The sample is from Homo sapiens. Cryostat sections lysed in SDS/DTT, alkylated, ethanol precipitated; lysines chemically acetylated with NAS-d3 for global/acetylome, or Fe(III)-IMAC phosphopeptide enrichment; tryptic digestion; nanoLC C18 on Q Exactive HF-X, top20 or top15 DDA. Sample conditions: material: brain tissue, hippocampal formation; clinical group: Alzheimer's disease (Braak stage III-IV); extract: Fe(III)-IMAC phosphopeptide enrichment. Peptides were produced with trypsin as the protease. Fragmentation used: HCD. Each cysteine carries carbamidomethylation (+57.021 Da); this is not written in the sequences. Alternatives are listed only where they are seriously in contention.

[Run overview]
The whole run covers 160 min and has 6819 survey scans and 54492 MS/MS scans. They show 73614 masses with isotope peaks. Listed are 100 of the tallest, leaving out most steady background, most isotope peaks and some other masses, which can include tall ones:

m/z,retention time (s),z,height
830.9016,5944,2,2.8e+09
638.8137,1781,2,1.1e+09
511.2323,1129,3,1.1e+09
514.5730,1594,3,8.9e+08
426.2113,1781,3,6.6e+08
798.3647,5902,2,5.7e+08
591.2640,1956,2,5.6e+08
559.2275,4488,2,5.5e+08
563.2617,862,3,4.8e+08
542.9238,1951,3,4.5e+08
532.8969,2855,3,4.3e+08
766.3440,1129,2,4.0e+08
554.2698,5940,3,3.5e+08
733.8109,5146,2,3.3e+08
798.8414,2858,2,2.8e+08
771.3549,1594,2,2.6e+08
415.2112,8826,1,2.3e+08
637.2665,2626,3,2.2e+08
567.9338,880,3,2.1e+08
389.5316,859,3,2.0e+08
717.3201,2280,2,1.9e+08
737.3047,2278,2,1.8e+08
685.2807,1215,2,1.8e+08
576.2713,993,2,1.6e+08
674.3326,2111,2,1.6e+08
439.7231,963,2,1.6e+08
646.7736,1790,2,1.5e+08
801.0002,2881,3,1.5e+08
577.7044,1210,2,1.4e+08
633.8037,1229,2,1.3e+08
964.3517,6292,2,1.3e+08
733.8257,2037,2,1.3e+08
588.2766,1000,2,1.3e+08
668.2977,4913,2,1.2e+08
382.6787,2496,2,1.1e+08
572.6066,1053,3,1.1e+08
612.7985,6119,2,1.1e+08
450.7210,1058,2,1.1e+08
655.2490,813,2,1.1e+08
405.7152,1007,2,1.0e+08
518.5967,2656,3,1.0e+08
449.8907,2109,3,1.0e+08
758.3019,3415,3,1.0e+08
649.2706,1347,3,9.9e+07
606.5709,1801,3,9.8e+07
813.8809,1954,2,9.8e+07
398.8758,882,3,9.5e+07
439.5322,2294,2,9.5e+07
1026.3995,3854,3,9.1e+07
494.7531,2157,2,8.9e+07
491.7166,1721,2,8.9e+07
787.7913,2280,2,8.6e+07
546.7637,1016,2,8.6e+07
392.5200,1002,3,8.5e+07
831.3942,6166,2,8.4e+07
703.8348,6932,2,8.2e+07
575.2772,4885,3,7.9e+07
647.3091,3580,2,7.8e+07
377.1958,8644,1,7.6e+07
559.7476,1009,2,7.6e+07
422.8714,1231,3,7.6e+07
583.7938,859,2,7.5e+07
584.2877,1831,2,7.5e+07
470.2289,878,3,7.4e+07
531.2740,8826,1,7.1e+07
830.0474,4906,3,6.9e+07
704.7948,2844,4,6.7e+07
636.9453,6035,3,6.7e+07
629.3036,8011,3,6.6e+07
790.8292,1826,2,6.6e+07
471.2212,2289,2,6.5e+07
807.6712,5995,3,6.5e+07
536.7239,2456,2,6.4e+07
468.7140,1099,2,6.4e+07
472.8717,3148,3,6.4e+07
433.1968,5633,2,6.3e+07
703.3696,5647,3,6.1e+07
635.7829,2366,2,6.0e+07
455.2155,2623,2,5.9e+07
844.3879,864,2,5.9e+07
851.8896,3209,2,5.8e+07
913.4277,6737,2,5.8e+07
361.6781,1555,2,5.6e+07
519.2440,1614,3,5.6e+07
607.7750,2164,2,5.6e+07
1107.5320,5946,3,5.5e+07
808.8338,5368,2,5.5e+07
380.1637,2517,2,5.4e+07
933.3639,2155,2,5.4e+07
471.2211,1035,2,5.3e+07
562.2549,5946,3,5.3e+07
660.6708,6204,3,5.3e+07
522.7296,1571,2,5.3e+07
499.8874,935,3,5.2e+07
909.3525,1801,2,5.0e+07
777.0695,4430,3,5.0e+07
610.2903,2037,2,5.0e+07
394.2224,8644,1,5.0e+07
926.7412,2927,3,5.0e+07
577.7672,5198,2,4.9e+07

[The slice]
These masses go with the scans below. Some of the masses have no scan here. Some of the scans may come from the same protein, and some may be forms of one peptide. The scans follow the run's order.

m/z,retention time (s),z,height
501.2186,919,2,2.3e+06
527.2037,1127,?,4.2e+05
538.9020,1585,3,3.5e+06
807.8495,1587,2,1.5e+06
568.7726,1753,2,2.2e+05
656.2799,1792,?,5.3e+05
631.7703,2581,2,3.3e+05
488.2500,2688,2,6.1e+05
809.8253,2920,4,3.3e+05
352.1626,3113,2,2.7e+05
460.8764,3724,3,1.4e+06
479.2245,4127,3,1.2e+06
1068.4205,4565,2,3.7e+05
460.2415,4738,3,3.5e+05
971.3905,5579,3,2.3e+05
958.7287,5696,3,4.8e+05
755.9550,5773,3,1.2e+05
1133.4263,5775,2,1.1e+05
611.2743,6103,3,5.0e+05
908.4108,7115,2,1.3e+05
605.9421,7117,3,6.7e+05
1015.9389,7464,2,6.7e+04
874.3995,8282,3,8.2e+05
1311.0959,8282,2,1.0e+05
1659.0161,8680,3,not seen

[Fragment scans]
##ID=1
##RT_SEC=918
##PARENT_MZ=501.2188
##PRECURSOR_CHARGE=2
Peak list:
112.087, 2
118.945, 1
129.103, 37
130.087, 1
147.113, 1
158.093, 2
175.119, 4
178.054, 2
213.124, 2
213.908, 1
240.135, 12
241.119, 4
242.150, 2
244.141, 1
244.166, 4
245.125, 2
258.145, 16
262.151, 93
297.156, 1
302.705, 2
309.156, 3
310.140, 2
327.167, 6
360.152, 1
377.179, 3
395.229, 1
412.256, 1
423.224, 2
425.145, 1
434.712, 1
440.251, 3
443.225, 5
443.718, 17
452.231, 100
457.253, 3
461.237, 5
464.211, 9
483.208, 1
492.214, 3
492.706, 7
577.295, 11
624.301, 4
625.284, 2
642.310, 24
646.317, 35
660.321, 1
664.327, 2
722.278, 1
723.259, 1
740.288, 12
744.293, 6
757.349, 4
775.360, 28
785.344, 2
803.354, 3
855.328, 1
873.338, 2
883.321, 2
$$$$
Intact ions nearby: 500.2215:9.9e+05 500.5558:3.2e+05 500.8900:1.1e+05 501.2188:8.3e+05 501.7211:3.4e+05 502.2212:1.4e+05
Interpreted peaks:
- y1, 175.119
- y2, 262.151
- y3, 377.179
- y4, 464.211
- y5, 577.295
- y6, 744.293
- y7, 873.338
- b2, 258.145
- b3, 425.145
- b6, 740.288
- y1-NH3, 158.093
- y2-H2O, 244.141
- y2-NH3, 245.125
- y3-NH3, 360.152
- y6-H3PO4, 646.317
- y7-H3PO4, 775.360
- y7-H2O, 855.328
- b2-H2O, 240.135
- b2-NH3, 241.119
- b3-H3PO4, 327.167
- b4-H3PO4, 440.251
- b6-H3PO4, 642.310
- b6-H2O, 722.278
- b6-NH3, 723.259
- precursor-H3PO4++, 452.231
- precursor-H2O++, 492.214
- precursor-NH3++, 492.706
- imm. R-NH3, 112.087
Match: KES[Phospho]LSDSR
Est. probability: 99%
Source protein: A-type potassium channel modulatory protein KCNIP2 (KCNIP2, Q9NS61)

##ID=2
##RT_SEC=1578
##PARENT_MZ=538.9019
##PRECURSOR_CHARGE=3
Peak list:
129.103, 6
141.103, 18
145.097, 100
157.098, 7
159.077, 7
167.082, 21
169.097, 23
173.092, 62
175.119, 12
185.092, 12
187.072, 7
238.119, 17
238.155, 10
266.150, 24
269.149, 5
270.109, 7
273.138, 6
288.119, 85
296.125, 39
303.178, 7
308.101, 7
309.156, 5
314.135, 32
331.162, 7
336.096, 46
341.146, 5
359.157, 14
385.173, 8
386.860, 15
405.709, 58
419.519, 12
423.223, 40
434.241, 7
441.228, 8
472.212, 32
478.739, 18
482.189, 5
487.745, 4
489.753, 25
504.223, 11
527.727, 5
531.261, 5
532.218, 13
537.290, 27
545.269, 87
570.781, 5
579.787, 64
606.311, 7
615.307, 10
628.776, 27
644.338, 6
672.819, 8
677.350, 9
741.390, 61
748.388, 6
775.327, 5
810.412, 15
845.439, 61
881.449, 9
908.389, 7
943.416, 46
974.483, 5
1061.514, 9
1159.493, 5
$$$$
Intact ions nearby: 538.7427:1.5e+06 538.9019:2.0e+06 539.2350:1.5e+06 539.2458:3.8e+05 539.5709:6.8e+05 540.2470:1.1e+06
Interpreted peaks:
- y1, 175.119
- y2, 303.178
- y4, 537.290
- y4++, 269.149
- y6, 775.327
- y8, 943.416
- y8++, 472.212
- y10, 1159.493
- y11++, 628.776
- b2, 173.092
- b3, 288.119
- b4, 359.157
- y5-H3PO4, 606.311
- y6-H3PO4, 677.350
- y7-H3PO4, 748.388
- y8-H3PO4, 845.439
- y8-H3PO4++, 423.223
- y9-H3PO4, 974.483
- y9-H3PO4++, 487.745
- y9-H2O++, 527.727
- y10-H3PO4, 1061.514
- y10-H3PO4++, 531.261
- y11-H3PO4++, 579.787
- y12-H3PO4++, 615.307
- y13-H3PO4++, 672.819
- b3-H2O, 270.109
- b4-H2O, 341.146
- a2, 145.097
- a4, 331.162
- int(AP-CO), 141.103
- int(PS-CO), 157.098
- int(AD-CO), 159.077
- int(PS-H2O), 167.082
- int(AP), 169.097
- int(PS), 185.092
- int(AD), 187.072
- int(PSE-H2O), 296.125
- int(PSE), 314.135
- int(AS[Phospho]P), 336.096
- int(APSE), 385.173
Match: TADAPSEPAAS[Phospho]PHQR
Est. probability: 99%
Source protein: Protein FAM171A1 (FAM171A1, Q5VUB5)

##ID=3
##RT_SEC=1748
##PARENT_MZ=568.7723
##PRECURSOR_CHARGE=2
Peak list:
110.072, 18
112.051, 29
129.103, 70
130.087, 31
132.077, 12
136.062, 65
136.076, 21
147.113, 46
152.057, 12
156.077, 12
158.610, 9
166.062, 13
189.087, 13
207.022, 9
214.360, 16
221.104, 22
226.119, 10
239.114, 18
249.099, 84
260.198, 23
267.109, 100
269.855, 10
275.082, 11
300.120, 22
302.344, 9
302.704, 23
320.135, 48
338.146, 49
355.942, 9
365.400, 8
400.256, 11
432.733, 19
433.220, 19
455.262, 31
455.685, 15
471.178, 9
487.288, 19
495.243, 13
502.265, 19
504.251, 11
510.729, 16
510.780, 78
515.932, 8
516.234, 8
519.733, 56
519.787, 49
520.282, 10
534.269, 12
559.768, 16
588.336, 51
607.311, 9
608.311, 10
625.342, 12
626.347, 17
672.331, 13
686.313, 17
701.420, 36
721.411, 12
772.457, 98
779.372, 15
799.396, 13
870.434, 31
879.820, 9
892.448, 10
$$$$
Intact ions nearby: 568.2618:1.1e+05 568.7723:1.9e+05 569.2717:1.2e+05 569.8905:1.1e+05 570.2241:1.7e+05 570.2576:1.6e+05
Interpreted peaks:
- y1, 147.113
- y2, 260.198
- y6, 686.313
- y7, 799.396
- y8, 870.434
- y9++, 504.251
- b2, 267.109
- b3, 338.146
- y1-H2O, 129.103
- y1-NH3, 130.087
- y4-H2O, 400.256
- y5-H3PO4, 487.288
- y6-H3PO4, 588.336
- y7-H3PO4, 701.420
- y8-H3PO4, 772.457
- y9-H3PO4++, 455.262
- y9-H2O++, 495.243
- b2-H2O, 249.099
- b3-H2O, 320.135
- b4-H2O, 433.220
- b5-H2O, 534.269
- b8-H3PO4, 779.372
- b9-H3PO4, 892.448
- a2, 239.114
- precursor-H3PO4++, 519.787
- precursor-H2O++, 559.768
- imm. H, 110.072
Match: EHALTS[Phospho]GTIK
Est. probability: 50%
Lower-ranked matches: EHALTSGT[Phospho]IK (45%)
Too few site-determining ions to place the modification firmly.
Source protein: Elongin-C (ELOC, Q15369)

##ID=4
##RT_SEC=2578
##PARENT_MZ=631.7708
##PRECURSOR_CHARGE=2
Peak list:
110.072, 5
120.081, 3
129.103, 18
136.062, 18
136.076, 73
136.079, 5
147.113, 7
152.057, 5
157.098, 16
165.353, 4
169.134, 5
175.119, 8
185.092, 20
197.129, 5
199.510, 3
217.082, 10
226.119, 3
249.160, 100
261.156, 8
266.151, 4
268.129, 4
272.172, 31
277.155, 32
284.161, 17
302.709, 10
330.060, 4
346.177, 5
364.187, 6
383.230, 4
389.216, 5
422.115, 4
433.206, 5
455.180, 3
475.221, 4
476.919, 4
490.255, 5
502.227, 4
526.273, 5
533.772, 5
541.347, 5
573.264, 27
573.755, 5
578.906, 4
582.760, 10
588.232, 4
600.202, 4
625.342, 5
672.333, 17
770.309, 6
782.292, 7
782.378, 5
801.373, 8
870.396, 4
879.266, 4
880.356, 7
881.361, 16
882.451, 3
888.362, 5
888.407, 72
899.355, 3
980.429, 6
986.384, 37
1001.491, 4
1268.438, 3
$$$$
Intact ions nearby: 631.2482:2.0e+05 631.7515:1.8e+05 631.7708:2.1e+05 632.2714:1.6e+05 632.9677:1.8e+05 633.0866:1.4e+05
Interpreted peaks:
- y1, 147.113
- y2, 261.156
- y4, 433.206
- y5, 600.202
- y7, 770.309
- y8, 899.355
- y9, 986.384
- b2, 277.155
- b3, 364.187
- y1-H2O, 129.103
- y5-H3PO4, 502.227
- y6-H3PO4, 573.264
- y7-H3PO4, 672.333
- y8-H3PO4, 801.373
- y9-H3PO4, 888.407
- y10-H3PO4, 1001.491
- b3-H2O, 346.177
- b4-H2O, 475.221
- a2, 249.160
- int(SE), 217.082
- imm. Y, 136.076
Match: YLSEVAS[Phospho]GDNK
Est. probability: 99%
Source protein: 14-3-3 protein beta/alpha (YWHAB, P31946)

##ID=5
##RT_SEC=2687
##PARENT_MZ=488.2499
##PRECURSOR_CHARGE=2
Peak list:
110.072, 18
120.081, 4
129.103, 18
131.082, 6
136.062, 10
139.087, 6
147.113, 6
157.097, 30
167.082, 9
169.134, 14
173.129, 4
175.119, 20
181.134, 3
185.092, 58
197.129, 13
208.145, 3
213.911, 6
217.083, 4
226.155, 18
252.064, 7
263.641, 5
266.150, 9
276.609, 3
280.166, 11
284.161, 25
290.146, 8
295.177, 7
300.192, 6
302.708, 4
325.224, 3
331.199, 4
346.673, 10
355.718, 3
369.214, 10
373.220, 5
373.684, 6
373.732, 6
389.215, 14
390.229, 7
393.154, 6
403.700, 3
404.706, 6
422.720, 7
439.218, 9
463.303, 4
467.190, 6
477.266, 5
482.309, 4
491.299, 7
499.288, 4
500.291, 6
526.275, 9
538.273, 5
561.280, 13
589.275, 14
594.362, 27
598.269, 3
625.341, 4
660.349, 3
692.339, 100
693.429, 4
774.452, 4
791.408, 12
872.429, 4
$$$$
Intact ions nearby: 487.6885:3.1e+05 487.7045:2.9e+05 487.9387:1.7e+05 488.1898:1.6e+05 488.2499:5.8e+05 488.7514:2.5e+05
Interpreted peaks: no assignments
Match: unassigned

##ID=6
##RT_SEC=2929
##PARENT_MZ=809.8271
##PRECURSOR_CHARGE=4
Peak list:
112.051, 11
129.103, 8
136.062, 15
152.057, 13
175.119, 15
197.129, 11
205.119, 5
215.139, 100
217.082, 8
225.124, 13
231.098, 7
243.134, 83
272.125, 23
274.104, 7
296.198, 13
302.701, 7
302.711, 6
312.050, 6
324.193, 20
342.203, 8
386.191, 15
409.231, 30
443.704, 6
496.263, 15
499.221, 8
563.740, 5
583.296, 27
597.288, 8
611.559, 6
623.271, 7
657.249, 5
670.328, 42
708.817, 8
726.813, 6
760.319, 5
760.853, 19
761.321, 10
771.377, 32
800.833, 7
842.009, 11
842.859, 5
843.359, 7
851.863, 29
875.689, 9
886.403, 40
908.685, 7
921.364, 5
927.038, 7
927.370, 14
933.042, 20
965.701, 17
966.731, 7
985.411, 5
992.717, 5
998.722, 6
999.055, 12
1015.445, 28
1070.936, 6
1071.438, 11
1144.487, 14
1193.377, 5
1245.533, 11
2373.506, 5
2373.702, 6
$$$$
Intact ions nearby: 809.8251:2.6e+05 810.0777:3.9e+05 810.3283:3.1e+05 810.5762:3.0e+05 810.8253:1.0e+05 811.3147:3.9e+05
Interpreted peaks:
- y1, 175.119
- y3, 409.231
- y3++, 205.119
- y4, 496.263
- y5, 583.296
- y6, 670.328
- y7, 771.377
- y7++, 386.191
- y8, 886.403
- y8++, 443.704
- y9, 1015.445
- y10, 1144.487
- y11, 1245.533
- y11++, 623.271
- y16++, 851.863
- y20++, 1070.936
- y27+++, 965.701
- y28+++, 998.722
- b2, 243.134
- b3, 342.203
- y9-H2O++, 499.221
- y10-H2O++, 563.740
- y16-H2O++, 842.859
- b2-H2O, 225.124
- b3-H2O, 324.193
- b6-H2O, 597.288
- a2, 215.139
- int(DT), 217.082
- int(ET), 231.098
- int(VGD), 272.125
- int(GDT), 274.104
- y16-H2O++ iso1, 843.359
- y28+++ iso1, 999.055
- y20++ iso1, 1071.438
Match: ELVGDTGS[Phospho]QEGDHEPSGSETEEDTSSSPHR
Est. probability: 60%
Lower-ranked matches: ELVGDT[Phospho]GSQEGDHEPSGSETEEDTSSSPHR (25%)
Too few site-determining ions to place the modification firmly.
Source protein: Small integral membrane protein 13 (SMIM13, P0DJ93)

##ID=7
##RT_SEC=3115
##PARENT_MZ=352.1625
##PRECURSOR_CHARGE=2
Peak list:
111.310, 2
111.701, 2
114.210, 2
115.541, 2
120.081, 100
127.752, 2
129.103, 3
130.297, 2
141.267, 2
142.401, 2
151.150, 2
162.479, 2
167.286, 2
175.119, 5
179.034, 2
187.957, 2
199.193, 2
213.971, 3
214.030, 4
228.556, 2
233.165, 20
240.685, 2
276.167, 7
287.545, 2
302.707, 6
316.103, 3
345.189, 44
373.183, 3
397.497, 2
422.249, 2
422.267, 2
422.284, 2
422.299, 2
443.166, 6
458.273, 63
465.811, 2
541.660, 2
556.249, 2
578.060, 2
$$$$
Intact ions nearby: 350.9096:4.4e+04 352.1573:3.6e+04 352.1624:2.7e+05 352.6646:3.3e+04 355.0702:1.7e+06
Interpreted peaks: no assignments
Match: unidentified

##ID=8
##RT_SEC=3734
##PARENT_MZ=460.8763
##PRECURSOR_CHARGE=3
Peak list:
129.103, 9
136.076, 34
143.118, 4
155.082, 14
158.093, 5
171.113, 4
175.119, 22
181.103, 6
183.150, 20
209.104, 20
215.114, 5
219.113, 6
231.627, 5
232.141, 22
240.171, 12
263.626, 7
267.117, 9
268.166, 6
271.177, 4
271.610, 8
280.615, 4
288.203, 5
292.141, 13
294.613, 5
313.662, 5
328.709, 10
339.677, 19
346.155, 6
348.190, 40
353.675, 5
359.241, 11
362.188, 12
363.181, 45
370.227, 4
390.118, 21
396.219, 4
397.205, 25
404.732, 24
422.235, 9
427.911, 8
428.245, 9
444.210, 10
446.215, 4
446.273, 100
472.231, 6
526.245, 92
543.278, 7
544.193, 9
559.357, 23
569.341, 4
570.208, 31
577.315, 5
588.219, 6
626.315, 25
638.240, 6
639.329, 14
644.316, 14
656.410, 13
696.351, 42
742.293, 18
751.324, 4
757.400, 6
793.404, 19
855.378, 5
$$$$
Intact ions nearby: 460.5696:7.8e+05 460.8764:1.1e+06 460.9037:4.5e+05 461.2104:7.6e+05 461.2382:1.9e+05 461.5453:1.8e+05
Interpreted peaks: no assignments
Match: not identified

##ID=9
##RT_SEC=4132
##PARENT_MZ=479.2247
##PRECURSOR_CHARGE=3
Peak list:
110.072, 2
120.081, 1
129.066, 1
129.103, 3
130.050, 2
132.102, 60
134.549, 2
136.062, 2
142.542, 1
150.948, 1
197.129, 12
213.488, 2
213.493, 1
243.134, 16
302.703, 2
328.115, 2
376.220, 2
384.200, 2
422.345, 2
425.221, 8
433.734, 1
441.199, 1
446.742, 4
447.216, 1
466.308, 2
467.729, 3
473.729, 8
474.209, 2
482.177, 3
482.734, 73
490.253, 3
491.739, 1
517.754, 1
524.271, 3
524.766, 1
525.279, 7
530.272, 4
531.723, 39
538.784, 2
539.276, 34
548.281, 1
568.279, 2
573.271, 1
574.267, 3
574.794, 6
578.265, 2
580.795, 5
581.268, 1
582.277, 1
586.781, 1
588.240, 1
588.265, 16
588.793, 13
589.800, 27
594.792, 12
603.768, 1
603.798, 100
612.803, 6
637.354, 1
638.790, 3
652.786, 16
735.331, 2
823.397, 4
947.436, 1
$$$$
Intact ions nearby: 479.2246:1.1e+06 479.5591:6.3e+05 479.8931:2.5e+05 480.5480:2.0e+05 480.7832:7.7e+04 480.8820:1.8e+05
Interpreted peaks:
- y1, 132.102
- b4, 482.177
- b6, 735.331
- b8++, 474.209
- b9++, 531.723
- b10++, 588.265
- b11++, 652.786
- y2-H2O, 243.134
- b4-H3PO4, 384.200
- b6-H3PO4, 637.354
- b8-H3PO4++, 425.221
- b9-H3PO4++, 482.734
- b10-H3PO4++, 539.276
- b11-H3PO4++, 603.798
- int(PDD), 328.115
- int(PDDL), 441.199
- int(PRPDD), 581.268
Match: ASS[Phospho]RPRPDDLEI
Est. probability: 60%
Lower-ranked matches: AS[Phospho]SRPRPDDLEI (35%)
Too few site-determining ions to place the modification firmly.
Source protein: Gap junction alpha-1 protein (GJA1, P17302)

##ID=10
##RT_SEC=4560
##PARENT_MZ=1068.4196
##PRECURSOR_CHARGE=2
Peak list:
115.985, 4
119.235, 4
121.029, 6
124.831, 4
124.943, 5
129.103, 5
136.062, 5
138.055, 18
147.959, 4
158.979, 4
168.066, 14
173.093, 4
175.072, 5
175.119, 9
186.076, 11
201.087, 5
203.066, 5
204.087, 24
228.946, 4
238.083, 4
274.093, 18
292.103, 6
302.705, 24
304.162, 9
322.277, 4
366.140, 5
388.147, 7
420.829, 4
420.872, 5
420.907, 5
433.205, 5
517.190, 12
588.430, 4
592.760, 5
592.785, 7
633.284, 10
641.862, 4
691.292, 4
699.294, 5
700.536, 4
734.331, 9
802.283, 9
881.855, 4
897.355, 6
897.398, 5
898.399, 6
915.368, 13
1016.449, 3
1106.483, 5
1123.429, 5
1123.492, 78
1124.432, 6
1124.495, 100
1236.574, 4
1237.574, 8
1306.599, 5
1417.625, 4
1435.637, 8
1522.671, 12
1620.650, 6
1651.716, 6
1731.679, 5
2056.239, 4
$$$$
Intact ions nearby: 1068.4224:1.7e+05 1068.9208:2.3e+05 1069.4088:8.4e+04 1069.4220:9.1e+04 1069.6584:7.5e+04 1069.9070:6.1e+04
Interpreted peaks:
- y1, 175.119
- y2, 304.162
- y3, 433.205
- y5, 633.284
- y6, 734.331
- y7, 897.398
- y9, 1123.492
- y10, 1236.574
- b2, 203.066
- b4, 388.147
- b5, 517.190
- y14-NH3, 1731.679
- b8-H3PO4, 802.283
- b9-H3PO4, 915.368
- a2, 175.072
- int(PEYTAE), 691.292
- y7 iso1, 898.399
- y9 iso1, 1124.495
Match: DSGQESES[Phospho]IPEYTAEEER
Est. probability: 60%
Lower-ranked matches: DSGQES[Phospho]ESIPEYTAEEER (40%)
Too few site-determining ions to place the modification firmly.
Source protein: Protein prune homolog 2 (PRUNE2, Q8WUY3)

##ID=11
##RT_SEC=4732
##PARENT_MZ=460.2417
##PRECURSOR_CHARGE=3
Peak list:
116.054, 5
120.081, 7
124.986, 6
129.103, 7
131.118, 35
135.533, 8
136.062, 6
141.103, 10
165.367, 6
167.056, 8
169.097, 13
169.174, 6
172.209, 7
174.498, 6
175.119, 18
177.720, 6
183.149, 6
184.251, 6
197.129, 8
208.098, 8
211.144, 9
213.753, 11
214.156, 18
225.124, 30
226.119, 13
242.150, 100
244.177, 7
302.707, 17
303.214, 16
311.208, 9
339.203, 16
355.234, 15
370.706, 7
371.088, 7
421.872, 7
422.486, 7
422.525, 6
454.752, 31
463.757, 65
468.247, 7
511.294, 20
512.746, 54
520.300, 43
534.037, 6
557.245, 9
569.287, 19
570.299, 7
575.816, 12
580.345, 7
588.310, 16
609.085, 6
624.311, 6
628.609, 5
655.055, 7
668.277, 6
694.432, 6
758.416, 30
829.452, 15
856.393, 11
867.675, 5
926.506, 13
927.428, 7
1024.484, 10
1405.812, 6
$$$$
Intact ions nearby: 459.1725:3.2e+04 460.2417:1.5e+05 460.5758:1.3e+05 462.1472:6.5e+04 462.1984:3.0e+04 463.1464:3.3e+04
Interpreted peaks:
- y1, 175.119
- y2, 303.214
- y4, 557.245
- y7, 856.393
- y8, 927.428
- y9, 1024.484
- y9++, 512.746
- y10++, 569.287
- b2, 242.150
- b3, 355.234
- b6, 580.345
- y5-H3PO4, 588.310
- y5-H2O, 668.277
- y7-H3PO4, 758.416
- y8-H3PO4, 829.452
- y9-H3PO4, 926.506
- y9-H3PO4++, 463.757
- y10-H3PO4++, 520.300
- y11-H2O++, 624.311
- b2-NH3, 225.124
- a2, 214.156
- int(PA-CO), 141.103
- int(PA), 169.097
- int(LP-CO), 183.149
- int(LP), 211.144
- int(PAG), 226.119
- int(QLP), 339.203
- int(PAGLE), 468.247
Match: LQLPAGLESS[Phospho]KR
Est. probability: 70%
Lower-ranked matches: LQLPAGLES[Phospho]SKR (25%)
Too few site-determining ions to place the modification firmly.
Source protein: Protein FAM171A1 (FAM171A1, Q5VUB5)

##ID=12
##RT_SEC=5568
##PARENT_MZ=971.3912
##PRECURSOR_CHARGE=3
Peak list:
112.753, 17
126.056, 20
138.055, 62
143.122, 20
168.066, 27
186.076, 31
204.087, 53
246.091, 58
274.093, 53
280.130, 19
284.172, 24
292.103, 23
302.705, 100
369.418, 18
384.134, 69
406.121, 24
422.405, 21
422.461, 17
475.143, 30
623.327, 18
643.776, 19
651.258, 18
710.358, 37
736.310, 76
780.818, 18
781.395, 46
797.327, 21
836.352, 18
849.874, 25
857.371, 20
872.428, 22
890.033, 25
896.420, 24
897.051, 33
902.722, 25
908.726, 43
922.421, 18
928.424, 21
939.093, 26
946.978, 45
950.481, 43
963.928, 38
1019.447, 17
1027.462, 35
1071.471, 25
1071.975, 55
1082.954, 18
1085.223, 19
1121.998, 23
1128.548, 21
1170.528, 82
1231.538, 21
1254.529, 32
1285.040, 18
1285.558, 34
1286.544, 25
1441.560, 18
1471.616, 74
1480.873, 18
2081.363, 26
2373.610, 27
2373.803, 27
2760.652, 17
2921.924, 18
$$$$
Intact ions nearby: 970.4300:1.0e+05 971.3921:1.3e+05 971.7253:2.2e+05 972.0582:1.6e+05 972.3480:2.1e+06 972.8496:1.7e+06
Interpreted peaks:
- y2, 284.172
- y5, 623.327
- y6, 710.358
- y7, 781.395
- y8, 896.420
- y9, 1027.462
- y11, 1285.558
- y13, 1471.616
- y13++, 736.310
- y15++, 849.874
- y17++, 963.928
- y19++, 1071.471
- y20++, 1121.998
- y21++, 1170.528
- y22+++, 836.352
- b2, 246.091
- b3, 406.121
- b12, 1441.560
- y18-NH3++, 1019.447
- y23-H3PO4++, 1285.040
- b4-H3PO4, 475.143
- y19++ iso1, 1071.975
Match: MNCS[Phospho]PTSQIDNIGEEEMDASTTHHK
Est. probability: 99%
Source protein: RAC-gamma serine/threonine-protein kinase (AKT3, Q9Y243)

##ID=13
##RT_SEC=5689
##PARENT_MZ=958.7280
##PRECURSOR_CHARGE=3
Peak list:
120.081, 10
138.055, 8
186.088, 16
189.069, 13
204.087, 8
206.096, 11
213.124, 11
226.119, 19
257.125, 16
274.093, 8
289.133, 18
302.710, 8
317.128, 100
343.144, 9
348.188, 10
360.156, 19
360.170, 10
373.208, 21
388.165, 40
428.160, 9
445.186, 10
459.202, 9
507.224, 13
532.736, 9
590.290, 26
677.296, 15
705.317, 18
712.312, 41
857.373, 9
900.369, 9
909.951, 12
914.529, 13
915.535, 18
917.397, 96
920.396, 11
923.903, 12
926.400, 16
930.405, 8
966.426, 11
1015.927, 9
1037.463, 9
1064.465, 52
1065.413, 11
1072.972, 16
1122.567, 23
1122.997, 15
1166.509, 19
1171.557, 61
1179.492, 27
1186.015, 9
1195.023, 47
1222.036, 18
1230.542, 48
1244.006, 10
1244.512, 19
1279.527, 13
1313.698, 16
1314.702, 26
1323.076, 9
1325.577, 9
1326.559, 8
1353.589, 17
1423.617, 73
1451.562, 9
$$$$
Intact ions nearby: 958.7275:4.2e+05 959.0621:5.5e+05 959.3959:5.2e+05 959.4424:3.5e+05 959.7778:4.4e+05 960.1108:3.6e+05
Interpreted peaks:
- y3, 348.188
- y5, 590.290
- y6, 705.317
- y8, 917.397
- y8++, 459.202
- y9, 1064.465
- y9++, 532.736
- y10, 1179.492
- y11, 1326.559
- y12, 1423.617
- y12++, 712.312
- y16++, 923.903
- y22++, 1244.006
- y23++, 1279.527
- b2, 189.069
- b3, 317.128
- b4, 388.165
- b5, 445.186
- b14, 1451.562
- y8-NH3, 900.369
- y18-H3PO4++, 1015.927
- y20-H3PO4++, 1122.997
- y21-H3PO4++, 1166.509
- y22-H3PO4++, 1195.023
- y23-H3PO4++, 1230.542
- y25-H3PO4++, 1323.076
- b5-NH3, 428.160
- b10-H3PO4, 930.405
- b14-H3PO4, 1353.589
- b14-H3PO4++, 677.296
- a3, 289.133
- a4, 360.170
- int(GQ), 186.088
- int(QP), 226.119
- int(GQA), 257.125
- int(PFD), 360.156
- int(PFDF), 507.224
- imm. F, 120.081
- y22++ iso1, 1244.512
Match: MGQAGSTIS[Phospho]N[Deamidated]SHAQPFDFPDDNQNSK
Est. probability: 85%
Source protein: Gap junction alpha-1 protein (GJA1, P17302)

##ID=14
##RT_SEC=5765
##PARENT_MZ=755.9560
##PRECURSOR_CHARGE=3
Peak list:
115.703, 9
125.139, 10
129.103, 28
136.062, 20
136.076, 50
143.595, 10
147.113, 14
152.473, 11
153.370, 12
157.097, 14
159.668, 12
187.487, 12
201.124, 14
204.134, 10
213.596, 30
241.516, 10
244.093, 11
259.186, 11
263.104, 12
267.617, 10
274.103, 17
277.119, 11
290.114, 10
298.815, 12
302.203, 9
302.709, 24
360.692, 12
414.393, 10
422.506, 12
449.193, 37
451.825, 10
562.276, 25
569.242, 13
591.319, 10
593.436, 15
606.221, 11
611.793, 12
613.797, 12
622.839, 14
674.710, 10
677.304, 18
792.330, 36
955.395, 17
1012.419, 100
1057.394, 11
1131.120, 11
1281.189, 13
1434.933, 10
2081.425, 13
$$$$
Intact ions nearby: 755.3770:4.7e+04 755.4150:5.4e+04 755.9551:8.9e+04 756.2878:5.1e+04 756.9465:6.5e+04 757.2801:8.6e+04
Interpreted peaks:
- y4, 449.193
- y5, 562.276
- y6, 677.304
- y7, 792.330
- y8, 955.395
- y9, 1012.419
- b9-H3PO4, 1057.394
- imm. Y, 136.076
Match: EDEEES[Phospho]LNEVGYDDIGGCR
Est. probability: 90%
Source protein: Transitional endoplasmic reticulum ATPase (VCP, P55072)

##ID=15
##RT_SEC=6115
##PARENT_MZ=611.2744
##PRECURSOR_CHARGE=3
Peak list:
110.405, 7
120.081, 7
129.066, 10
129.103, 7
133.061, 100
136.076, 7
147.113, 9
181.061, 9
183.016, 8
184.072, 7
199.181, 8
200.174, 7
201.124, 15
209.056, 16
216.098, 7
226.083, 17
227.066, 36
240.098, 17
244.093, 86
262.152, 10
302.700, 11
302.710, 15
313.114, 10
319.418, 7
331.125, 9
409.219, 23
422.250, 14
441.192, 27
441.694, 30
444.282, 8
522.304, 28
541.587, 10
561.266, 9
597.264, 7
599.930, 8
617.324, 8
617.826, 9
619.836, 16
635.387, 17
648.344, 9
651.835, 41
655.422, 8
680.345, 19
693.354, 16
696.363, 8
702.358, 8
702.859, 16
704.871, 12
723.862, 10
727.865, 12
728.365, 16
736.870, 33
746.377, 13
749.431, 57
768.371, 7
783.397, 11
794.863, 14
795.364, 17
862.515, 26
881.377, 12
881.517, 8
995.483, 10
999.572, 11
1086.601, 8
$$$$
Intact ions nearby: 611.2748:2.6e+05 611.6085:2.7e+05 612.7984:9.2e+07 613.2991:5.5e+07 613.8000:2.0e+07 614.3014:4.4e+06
Interpreted peaks:
- y2, 262.152
- y3, 409.219
- y4, 522.304
- y5, 635.387
- y6, 749.431
- y7, 862.515
- y8, 999.572
- y9, 1086.601
- y10++, 617.324
- y13++, 794.863
- b2, 244.093
- b3, 331.125
- y11-H3PO4++, 651.835
- y12-H3PO4++, 702.358
- b2-H2O, 226.083
- b2-NH3, 227.066
- b3-H2O, 313.114
- a2, 216.098
- imm. F, 120.081
- y10++ iso1, 617.826
- y13++ iso1, 795.364
Match: DQSTS[Phospho]M[Oxidation]SHINLLFSR
Est. probability: 95%
Source protein: Protein FAM171A1 (FAM171A1, Q5VUB5)

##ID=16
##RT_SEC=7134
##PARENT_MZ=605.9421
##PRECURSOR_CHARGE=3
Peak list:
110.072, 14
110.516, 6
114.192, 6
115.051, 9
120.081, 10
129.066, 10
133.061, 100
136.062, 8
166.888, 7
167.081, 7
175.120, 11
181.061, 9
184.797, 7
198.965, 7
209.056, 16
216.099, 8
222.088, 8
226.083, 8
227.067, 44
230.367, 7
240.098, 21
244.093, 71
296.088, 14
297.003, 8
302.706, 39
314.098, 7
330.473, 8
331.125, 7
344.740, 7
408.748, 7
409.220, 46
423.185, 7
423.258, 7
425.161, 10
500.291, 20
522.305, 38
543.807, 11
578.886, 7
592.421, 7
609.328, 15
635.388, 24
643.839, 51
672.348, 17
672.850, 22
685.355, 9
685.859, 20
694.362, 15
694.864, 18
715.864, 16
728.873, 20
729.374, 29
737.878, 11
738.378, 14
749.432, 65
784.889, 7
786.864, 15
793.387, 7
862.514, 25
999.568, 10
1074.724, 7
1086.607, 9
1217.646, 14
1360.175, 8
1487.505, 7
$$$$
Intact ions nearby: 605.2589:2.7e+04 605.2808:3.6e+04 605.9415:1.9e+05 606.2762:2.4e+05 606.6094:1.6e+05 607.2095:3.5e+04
Compared with scan 15, the neutral mass is about 16.00 Da lighter. The peaks in common include scan 15's b3, y3, y4, y5, y6, y7, y8 and y9. Moved by the same mass, divided by the ion's charge: scan 15's y10++ to 609.328, y13++ to 786.864.
Interpreted peaks:
- y1, 175.120
- y3, 409.220
- y4, 522.305
- y5, 635.388
- y6, 749.432
- y7, 862.514
- y8, 999.568
- y8++, 500.291
- y9, 1086.607
- y9++, 543.807
- y10, 1217.646
- y10++, 609.328
- y13++, 786.864
- b2, 244.093
- b3, 331.125
- y11-H3PO4++, 643.839
- y12-H3PO4++, 694.362
- y13-H3PO4++, 737.878
- b2-H2O, 226.083
- b2-NH3, 227.067
- b3-NH3, 314.098
- a2, 216.099
- imm. H, 110.072
- imm. F, 120.081
- y12-H3PO4++ iso1, 694.864
- y13-H3PO4++ iso1, 738.378
Match: DQSTS[Phospho]MSHINLLFSR
Est. probability: 95%
Source protein: Protein FAM171A1 (FAM171A1, Q5VUB5)

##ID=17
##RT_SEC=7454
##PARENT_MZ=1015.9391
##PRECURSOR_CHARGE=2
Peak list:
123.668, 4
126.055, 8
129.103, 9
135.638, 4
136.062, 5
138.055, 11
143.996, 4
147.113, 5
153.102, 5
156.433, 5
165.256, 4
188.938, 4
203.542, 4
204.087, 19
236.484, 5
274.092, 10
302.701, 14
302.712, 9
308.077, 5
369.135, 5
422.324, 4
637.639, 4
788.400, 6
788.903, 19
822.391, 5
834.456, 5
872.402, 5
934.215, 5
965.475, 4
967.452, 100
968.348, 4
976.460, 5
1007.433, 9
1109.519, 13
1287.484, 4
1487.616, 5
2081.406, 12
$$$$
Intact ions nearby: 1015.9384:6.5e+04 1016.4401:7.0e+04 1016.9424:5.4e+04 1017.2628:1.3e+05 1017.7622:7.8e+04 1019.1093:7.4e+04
Interpreted peaks: no assignments
Match: unknown

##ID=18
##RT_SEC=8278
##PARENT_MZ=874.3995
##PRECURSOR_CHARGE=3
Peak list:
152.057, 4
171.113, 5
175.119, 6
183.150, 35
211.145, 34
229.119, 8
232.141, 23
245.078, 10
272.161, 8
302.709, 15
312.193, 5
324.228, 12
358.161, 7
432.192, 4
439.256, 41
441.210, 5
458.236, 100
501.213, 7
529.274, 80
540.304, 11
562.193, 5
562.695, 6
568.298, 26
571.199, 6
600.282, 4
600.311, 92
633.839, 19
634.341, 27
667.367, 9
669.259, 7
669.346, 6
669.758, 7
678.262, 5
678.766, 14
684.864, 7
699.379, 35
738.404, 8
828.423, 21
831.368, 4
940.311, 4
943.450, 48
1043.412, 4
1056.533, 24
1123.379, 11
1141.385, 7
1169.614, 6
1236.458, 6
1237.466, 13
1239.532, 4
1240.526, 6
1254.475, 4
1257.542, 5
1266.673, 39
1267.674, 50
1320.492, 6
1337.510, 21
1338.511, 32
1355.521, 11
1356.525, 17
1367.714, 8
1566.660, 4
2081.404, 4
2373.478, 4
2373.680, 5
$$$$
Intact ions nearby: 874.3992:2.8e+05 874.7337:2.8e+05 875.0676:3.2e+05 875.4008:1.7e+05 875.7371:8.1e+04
Interpreted peaks:
- y1, 175.119
- y2, 232.141
- y4, 458.236
- y5, 529.274
- y6, 600.311
- y7, 699.379
- y8, 828.423
- y9, 943.450
- y10, 1056.533
- y11, 1169.614
- y12, 1266.673
- y12++, 633.839
- y13, 1367.714
- b3, 272.161
- b4, 432.192
- b8, 940.311
- b10, 1141.385
- b11, 1254.475
- b12, 1355.521
- y4-NH3, 441.210
- b5-H3PO4, 501.213
- b10-H3PO4, 1043.412
- b10-H2O, 1123.379
- b11-H2O, 1236.458
- b12-H3PO4, 1257.542
- b12-H2O, 1337.510
- int(GL), 171.113
- int(PL-CO), 183.150
- int(PL), 211.145
- int(LD), 229.119
- int(ED), 245.078
- int(LTP), 312.193
- int(PLL), 324.228
- int(LDE), 358.161
- int(PLLD), 439.256
- int(PLLDE), 568.298
- int(PLLDEV), 667.367
- y12++ iso1, 634.341
- y12 iso1, 1267.674
- b12-H2O iso1, 1338.511
- b12 iso1, 1356.525
Match: TGLCS[Phospho]PEDNSLTPLLDEVAAPEGR
Est. probability: 99%
Source protein: Protein FAM171A2 (FAM171A2, A8MVW0)

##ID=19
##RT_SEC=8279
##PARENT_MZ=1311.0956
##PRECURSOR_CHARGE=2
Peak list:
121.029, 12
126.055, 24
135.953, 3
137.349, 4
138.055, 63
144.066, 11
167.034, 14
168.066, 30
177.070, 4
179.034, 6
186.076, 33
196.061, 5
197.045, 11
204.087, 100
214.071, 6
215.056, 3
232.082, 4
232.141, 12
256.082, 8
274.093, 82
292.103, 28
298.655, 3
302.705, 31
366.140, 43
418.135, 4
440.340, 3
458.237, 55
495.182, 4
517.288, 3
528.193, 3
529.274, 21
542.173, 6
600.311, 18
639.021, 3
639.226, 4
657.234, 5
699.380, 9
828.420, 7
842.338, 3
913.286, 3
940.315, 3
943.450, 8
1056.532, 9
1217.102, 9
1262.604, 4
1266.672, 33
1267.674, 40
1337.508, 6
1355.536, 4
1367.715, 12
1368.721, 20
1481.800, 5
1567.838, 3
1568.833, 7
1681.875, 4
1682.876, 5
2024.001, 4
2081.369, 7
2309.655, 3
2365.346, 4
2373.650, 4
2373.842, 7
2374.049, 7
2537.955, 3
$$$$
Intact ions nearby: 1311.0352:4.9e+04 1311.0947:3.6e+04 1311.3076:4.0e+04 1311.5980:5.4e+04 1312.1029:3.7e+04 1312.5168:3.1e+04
The same neutral mass as scan 18, at another charge and at about the same time. The peaks in common include that scan's y5, y6, y7, y8, y9, y10, y12 and y13.
Interpreted peaks:
- y2, 232.141
- y4, 458.237
- y5, 529.274
- y6, 600.311
- y7, 699.380
- y8, 828.420
- y9, 943.450
- y10, 1056.532
- y12, 1266.672
- y13, 1367.715
- y15, 1567.838
- y16, 1681.875
- b8, 940.315
- b8-H3PO4, 842.338
- b12-H2O, 1337.508
- y12 iso1, 1267.674
- y16 iso1, 1682.876
Match: TGLCS[Phospho]PEDNSLTPLLDEVAAPEGR
Est. probability: 75%
Lower-ranked matches: T[Phospho]GLCSPEDNSLTPLLDEVAAPEGR (25%)
Too few site-determining ions to place the modification firmly.
Source protein: Protein FAM171A2 (FAM171A2, A8MVW0)

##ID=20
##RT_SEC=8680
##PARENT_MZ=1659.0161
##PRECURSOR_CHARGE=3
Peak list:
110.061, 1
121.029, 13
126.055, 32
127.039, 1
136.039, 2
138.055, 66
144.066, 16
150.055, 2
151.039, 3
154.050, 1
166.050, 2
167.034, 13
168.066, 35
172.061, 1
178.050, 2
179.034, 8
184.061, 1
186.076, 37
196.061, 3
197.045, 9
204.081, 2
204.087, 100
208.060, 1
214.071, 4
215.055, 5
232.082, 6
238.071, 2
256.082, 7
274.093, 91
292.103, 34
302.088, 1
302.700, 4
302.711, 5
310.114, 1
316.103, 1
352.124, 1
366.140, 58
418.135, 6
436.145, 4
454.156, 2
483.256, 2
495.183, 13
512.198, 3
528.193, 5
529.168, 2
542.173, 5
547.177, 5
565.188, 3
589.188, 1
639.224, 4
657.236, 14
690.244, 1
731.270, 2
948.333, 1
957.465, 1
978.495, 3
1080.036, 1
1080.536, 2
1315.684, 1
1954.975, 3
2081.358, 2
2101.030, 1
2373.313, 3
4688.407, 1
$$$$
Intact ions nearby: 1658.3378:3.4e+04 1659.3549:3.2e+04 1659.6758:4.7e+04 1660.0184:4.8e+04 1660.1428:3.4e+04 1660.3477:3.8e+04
Interpreted peaks: no assignments
Match: no confident match

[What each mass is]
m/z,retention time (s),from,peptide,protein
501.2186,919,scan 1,KES[Phospho]LSDSR,KCNIP2
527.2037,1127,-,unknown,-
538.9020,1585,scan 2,TADAPSEPAAS[Phospho]PHQR,FAM171A1
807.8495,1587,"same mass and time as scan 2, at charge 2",TADAPSEPAAS[Phospho]PHQR,FAM171A1
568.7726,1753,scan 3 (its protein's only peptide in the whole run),EHALTS[Phospho]GTIK (site uncertain),ELOC (rests on one peptide)
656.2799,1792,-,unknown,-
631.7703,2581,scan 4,YLSEVAS[Phospho]GDNK,YWHAB
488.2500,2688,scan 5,unknown,-
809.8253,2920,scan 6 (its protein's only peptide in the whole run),ELVGDTGS[Phospho]QEGDHEPSGSETEEDTSSSPHR (site uncertain),SMIM13 (rests on one peptide)
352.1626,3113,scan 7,unknown,-
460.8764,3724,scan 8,unknown,-
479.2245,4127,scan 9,ASS[Phospho]RPRPDDLEI (site uncertain),GJA1
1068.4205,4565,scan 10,DSGQESES[Phospho]IPEYTAEEER (site uncertain),PRUNE2
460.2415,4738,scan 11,LQLPAGLESS[Phospho]KR (site uncertain),FAM171A1
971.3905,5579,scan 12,MNCS[Phospho]PTSQIDNIGEEEMDASTTHHK,AKT3
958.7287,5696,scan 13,MGQAGSTIS[Phospho]N[Deamidated]SHAQPFDFPDDNQNSK,GJA1
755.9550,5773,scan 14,EDEEES[Phospho]LNEVGYDDIGGCR,VCP
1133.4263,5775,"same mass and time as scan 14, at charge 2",EDEEES[Phospho]LNEVGYDDIGGCR,VCP
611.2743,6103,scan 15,DQSTS[Phospho]M[Oxidation]SHINLLFSR,FAM171A1
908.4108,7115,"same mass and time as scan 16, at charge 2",DQSTS[Phospho]MSHINLLFSR,FAM171A1
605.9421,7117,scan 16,DQSTS[Phospho]MSHINLLFSR,FAM171A1
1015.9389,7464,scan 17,unknown,-
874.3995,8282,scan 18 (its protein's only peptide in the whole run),TGLCS[Phospho]PEDNSLTPLLDEVAAPEGR,FAM171A2 (rests on one peptide)
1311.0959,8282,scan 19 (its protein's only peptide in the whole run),TGLCS[Phospho]PEDNSLTPLLDEVAAPEGR (site uncertain),FAM171A2 (rests on one peptide)
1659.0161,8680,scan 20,unknown,-

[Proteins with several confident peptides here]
- Scans 2, 11, 15 and 16: 3 peptides of Protein FAM171A1 (FAM171A1, Q5VUB5). These scans cover residues 342-368 and 839-853 of its 890 residues.
- Scans 9 and 13: 2 peptides of Gap junction alpha-1 protein (GJA1, P17302). These scans cover residues 320-345 and 371-382 of its 382 residues.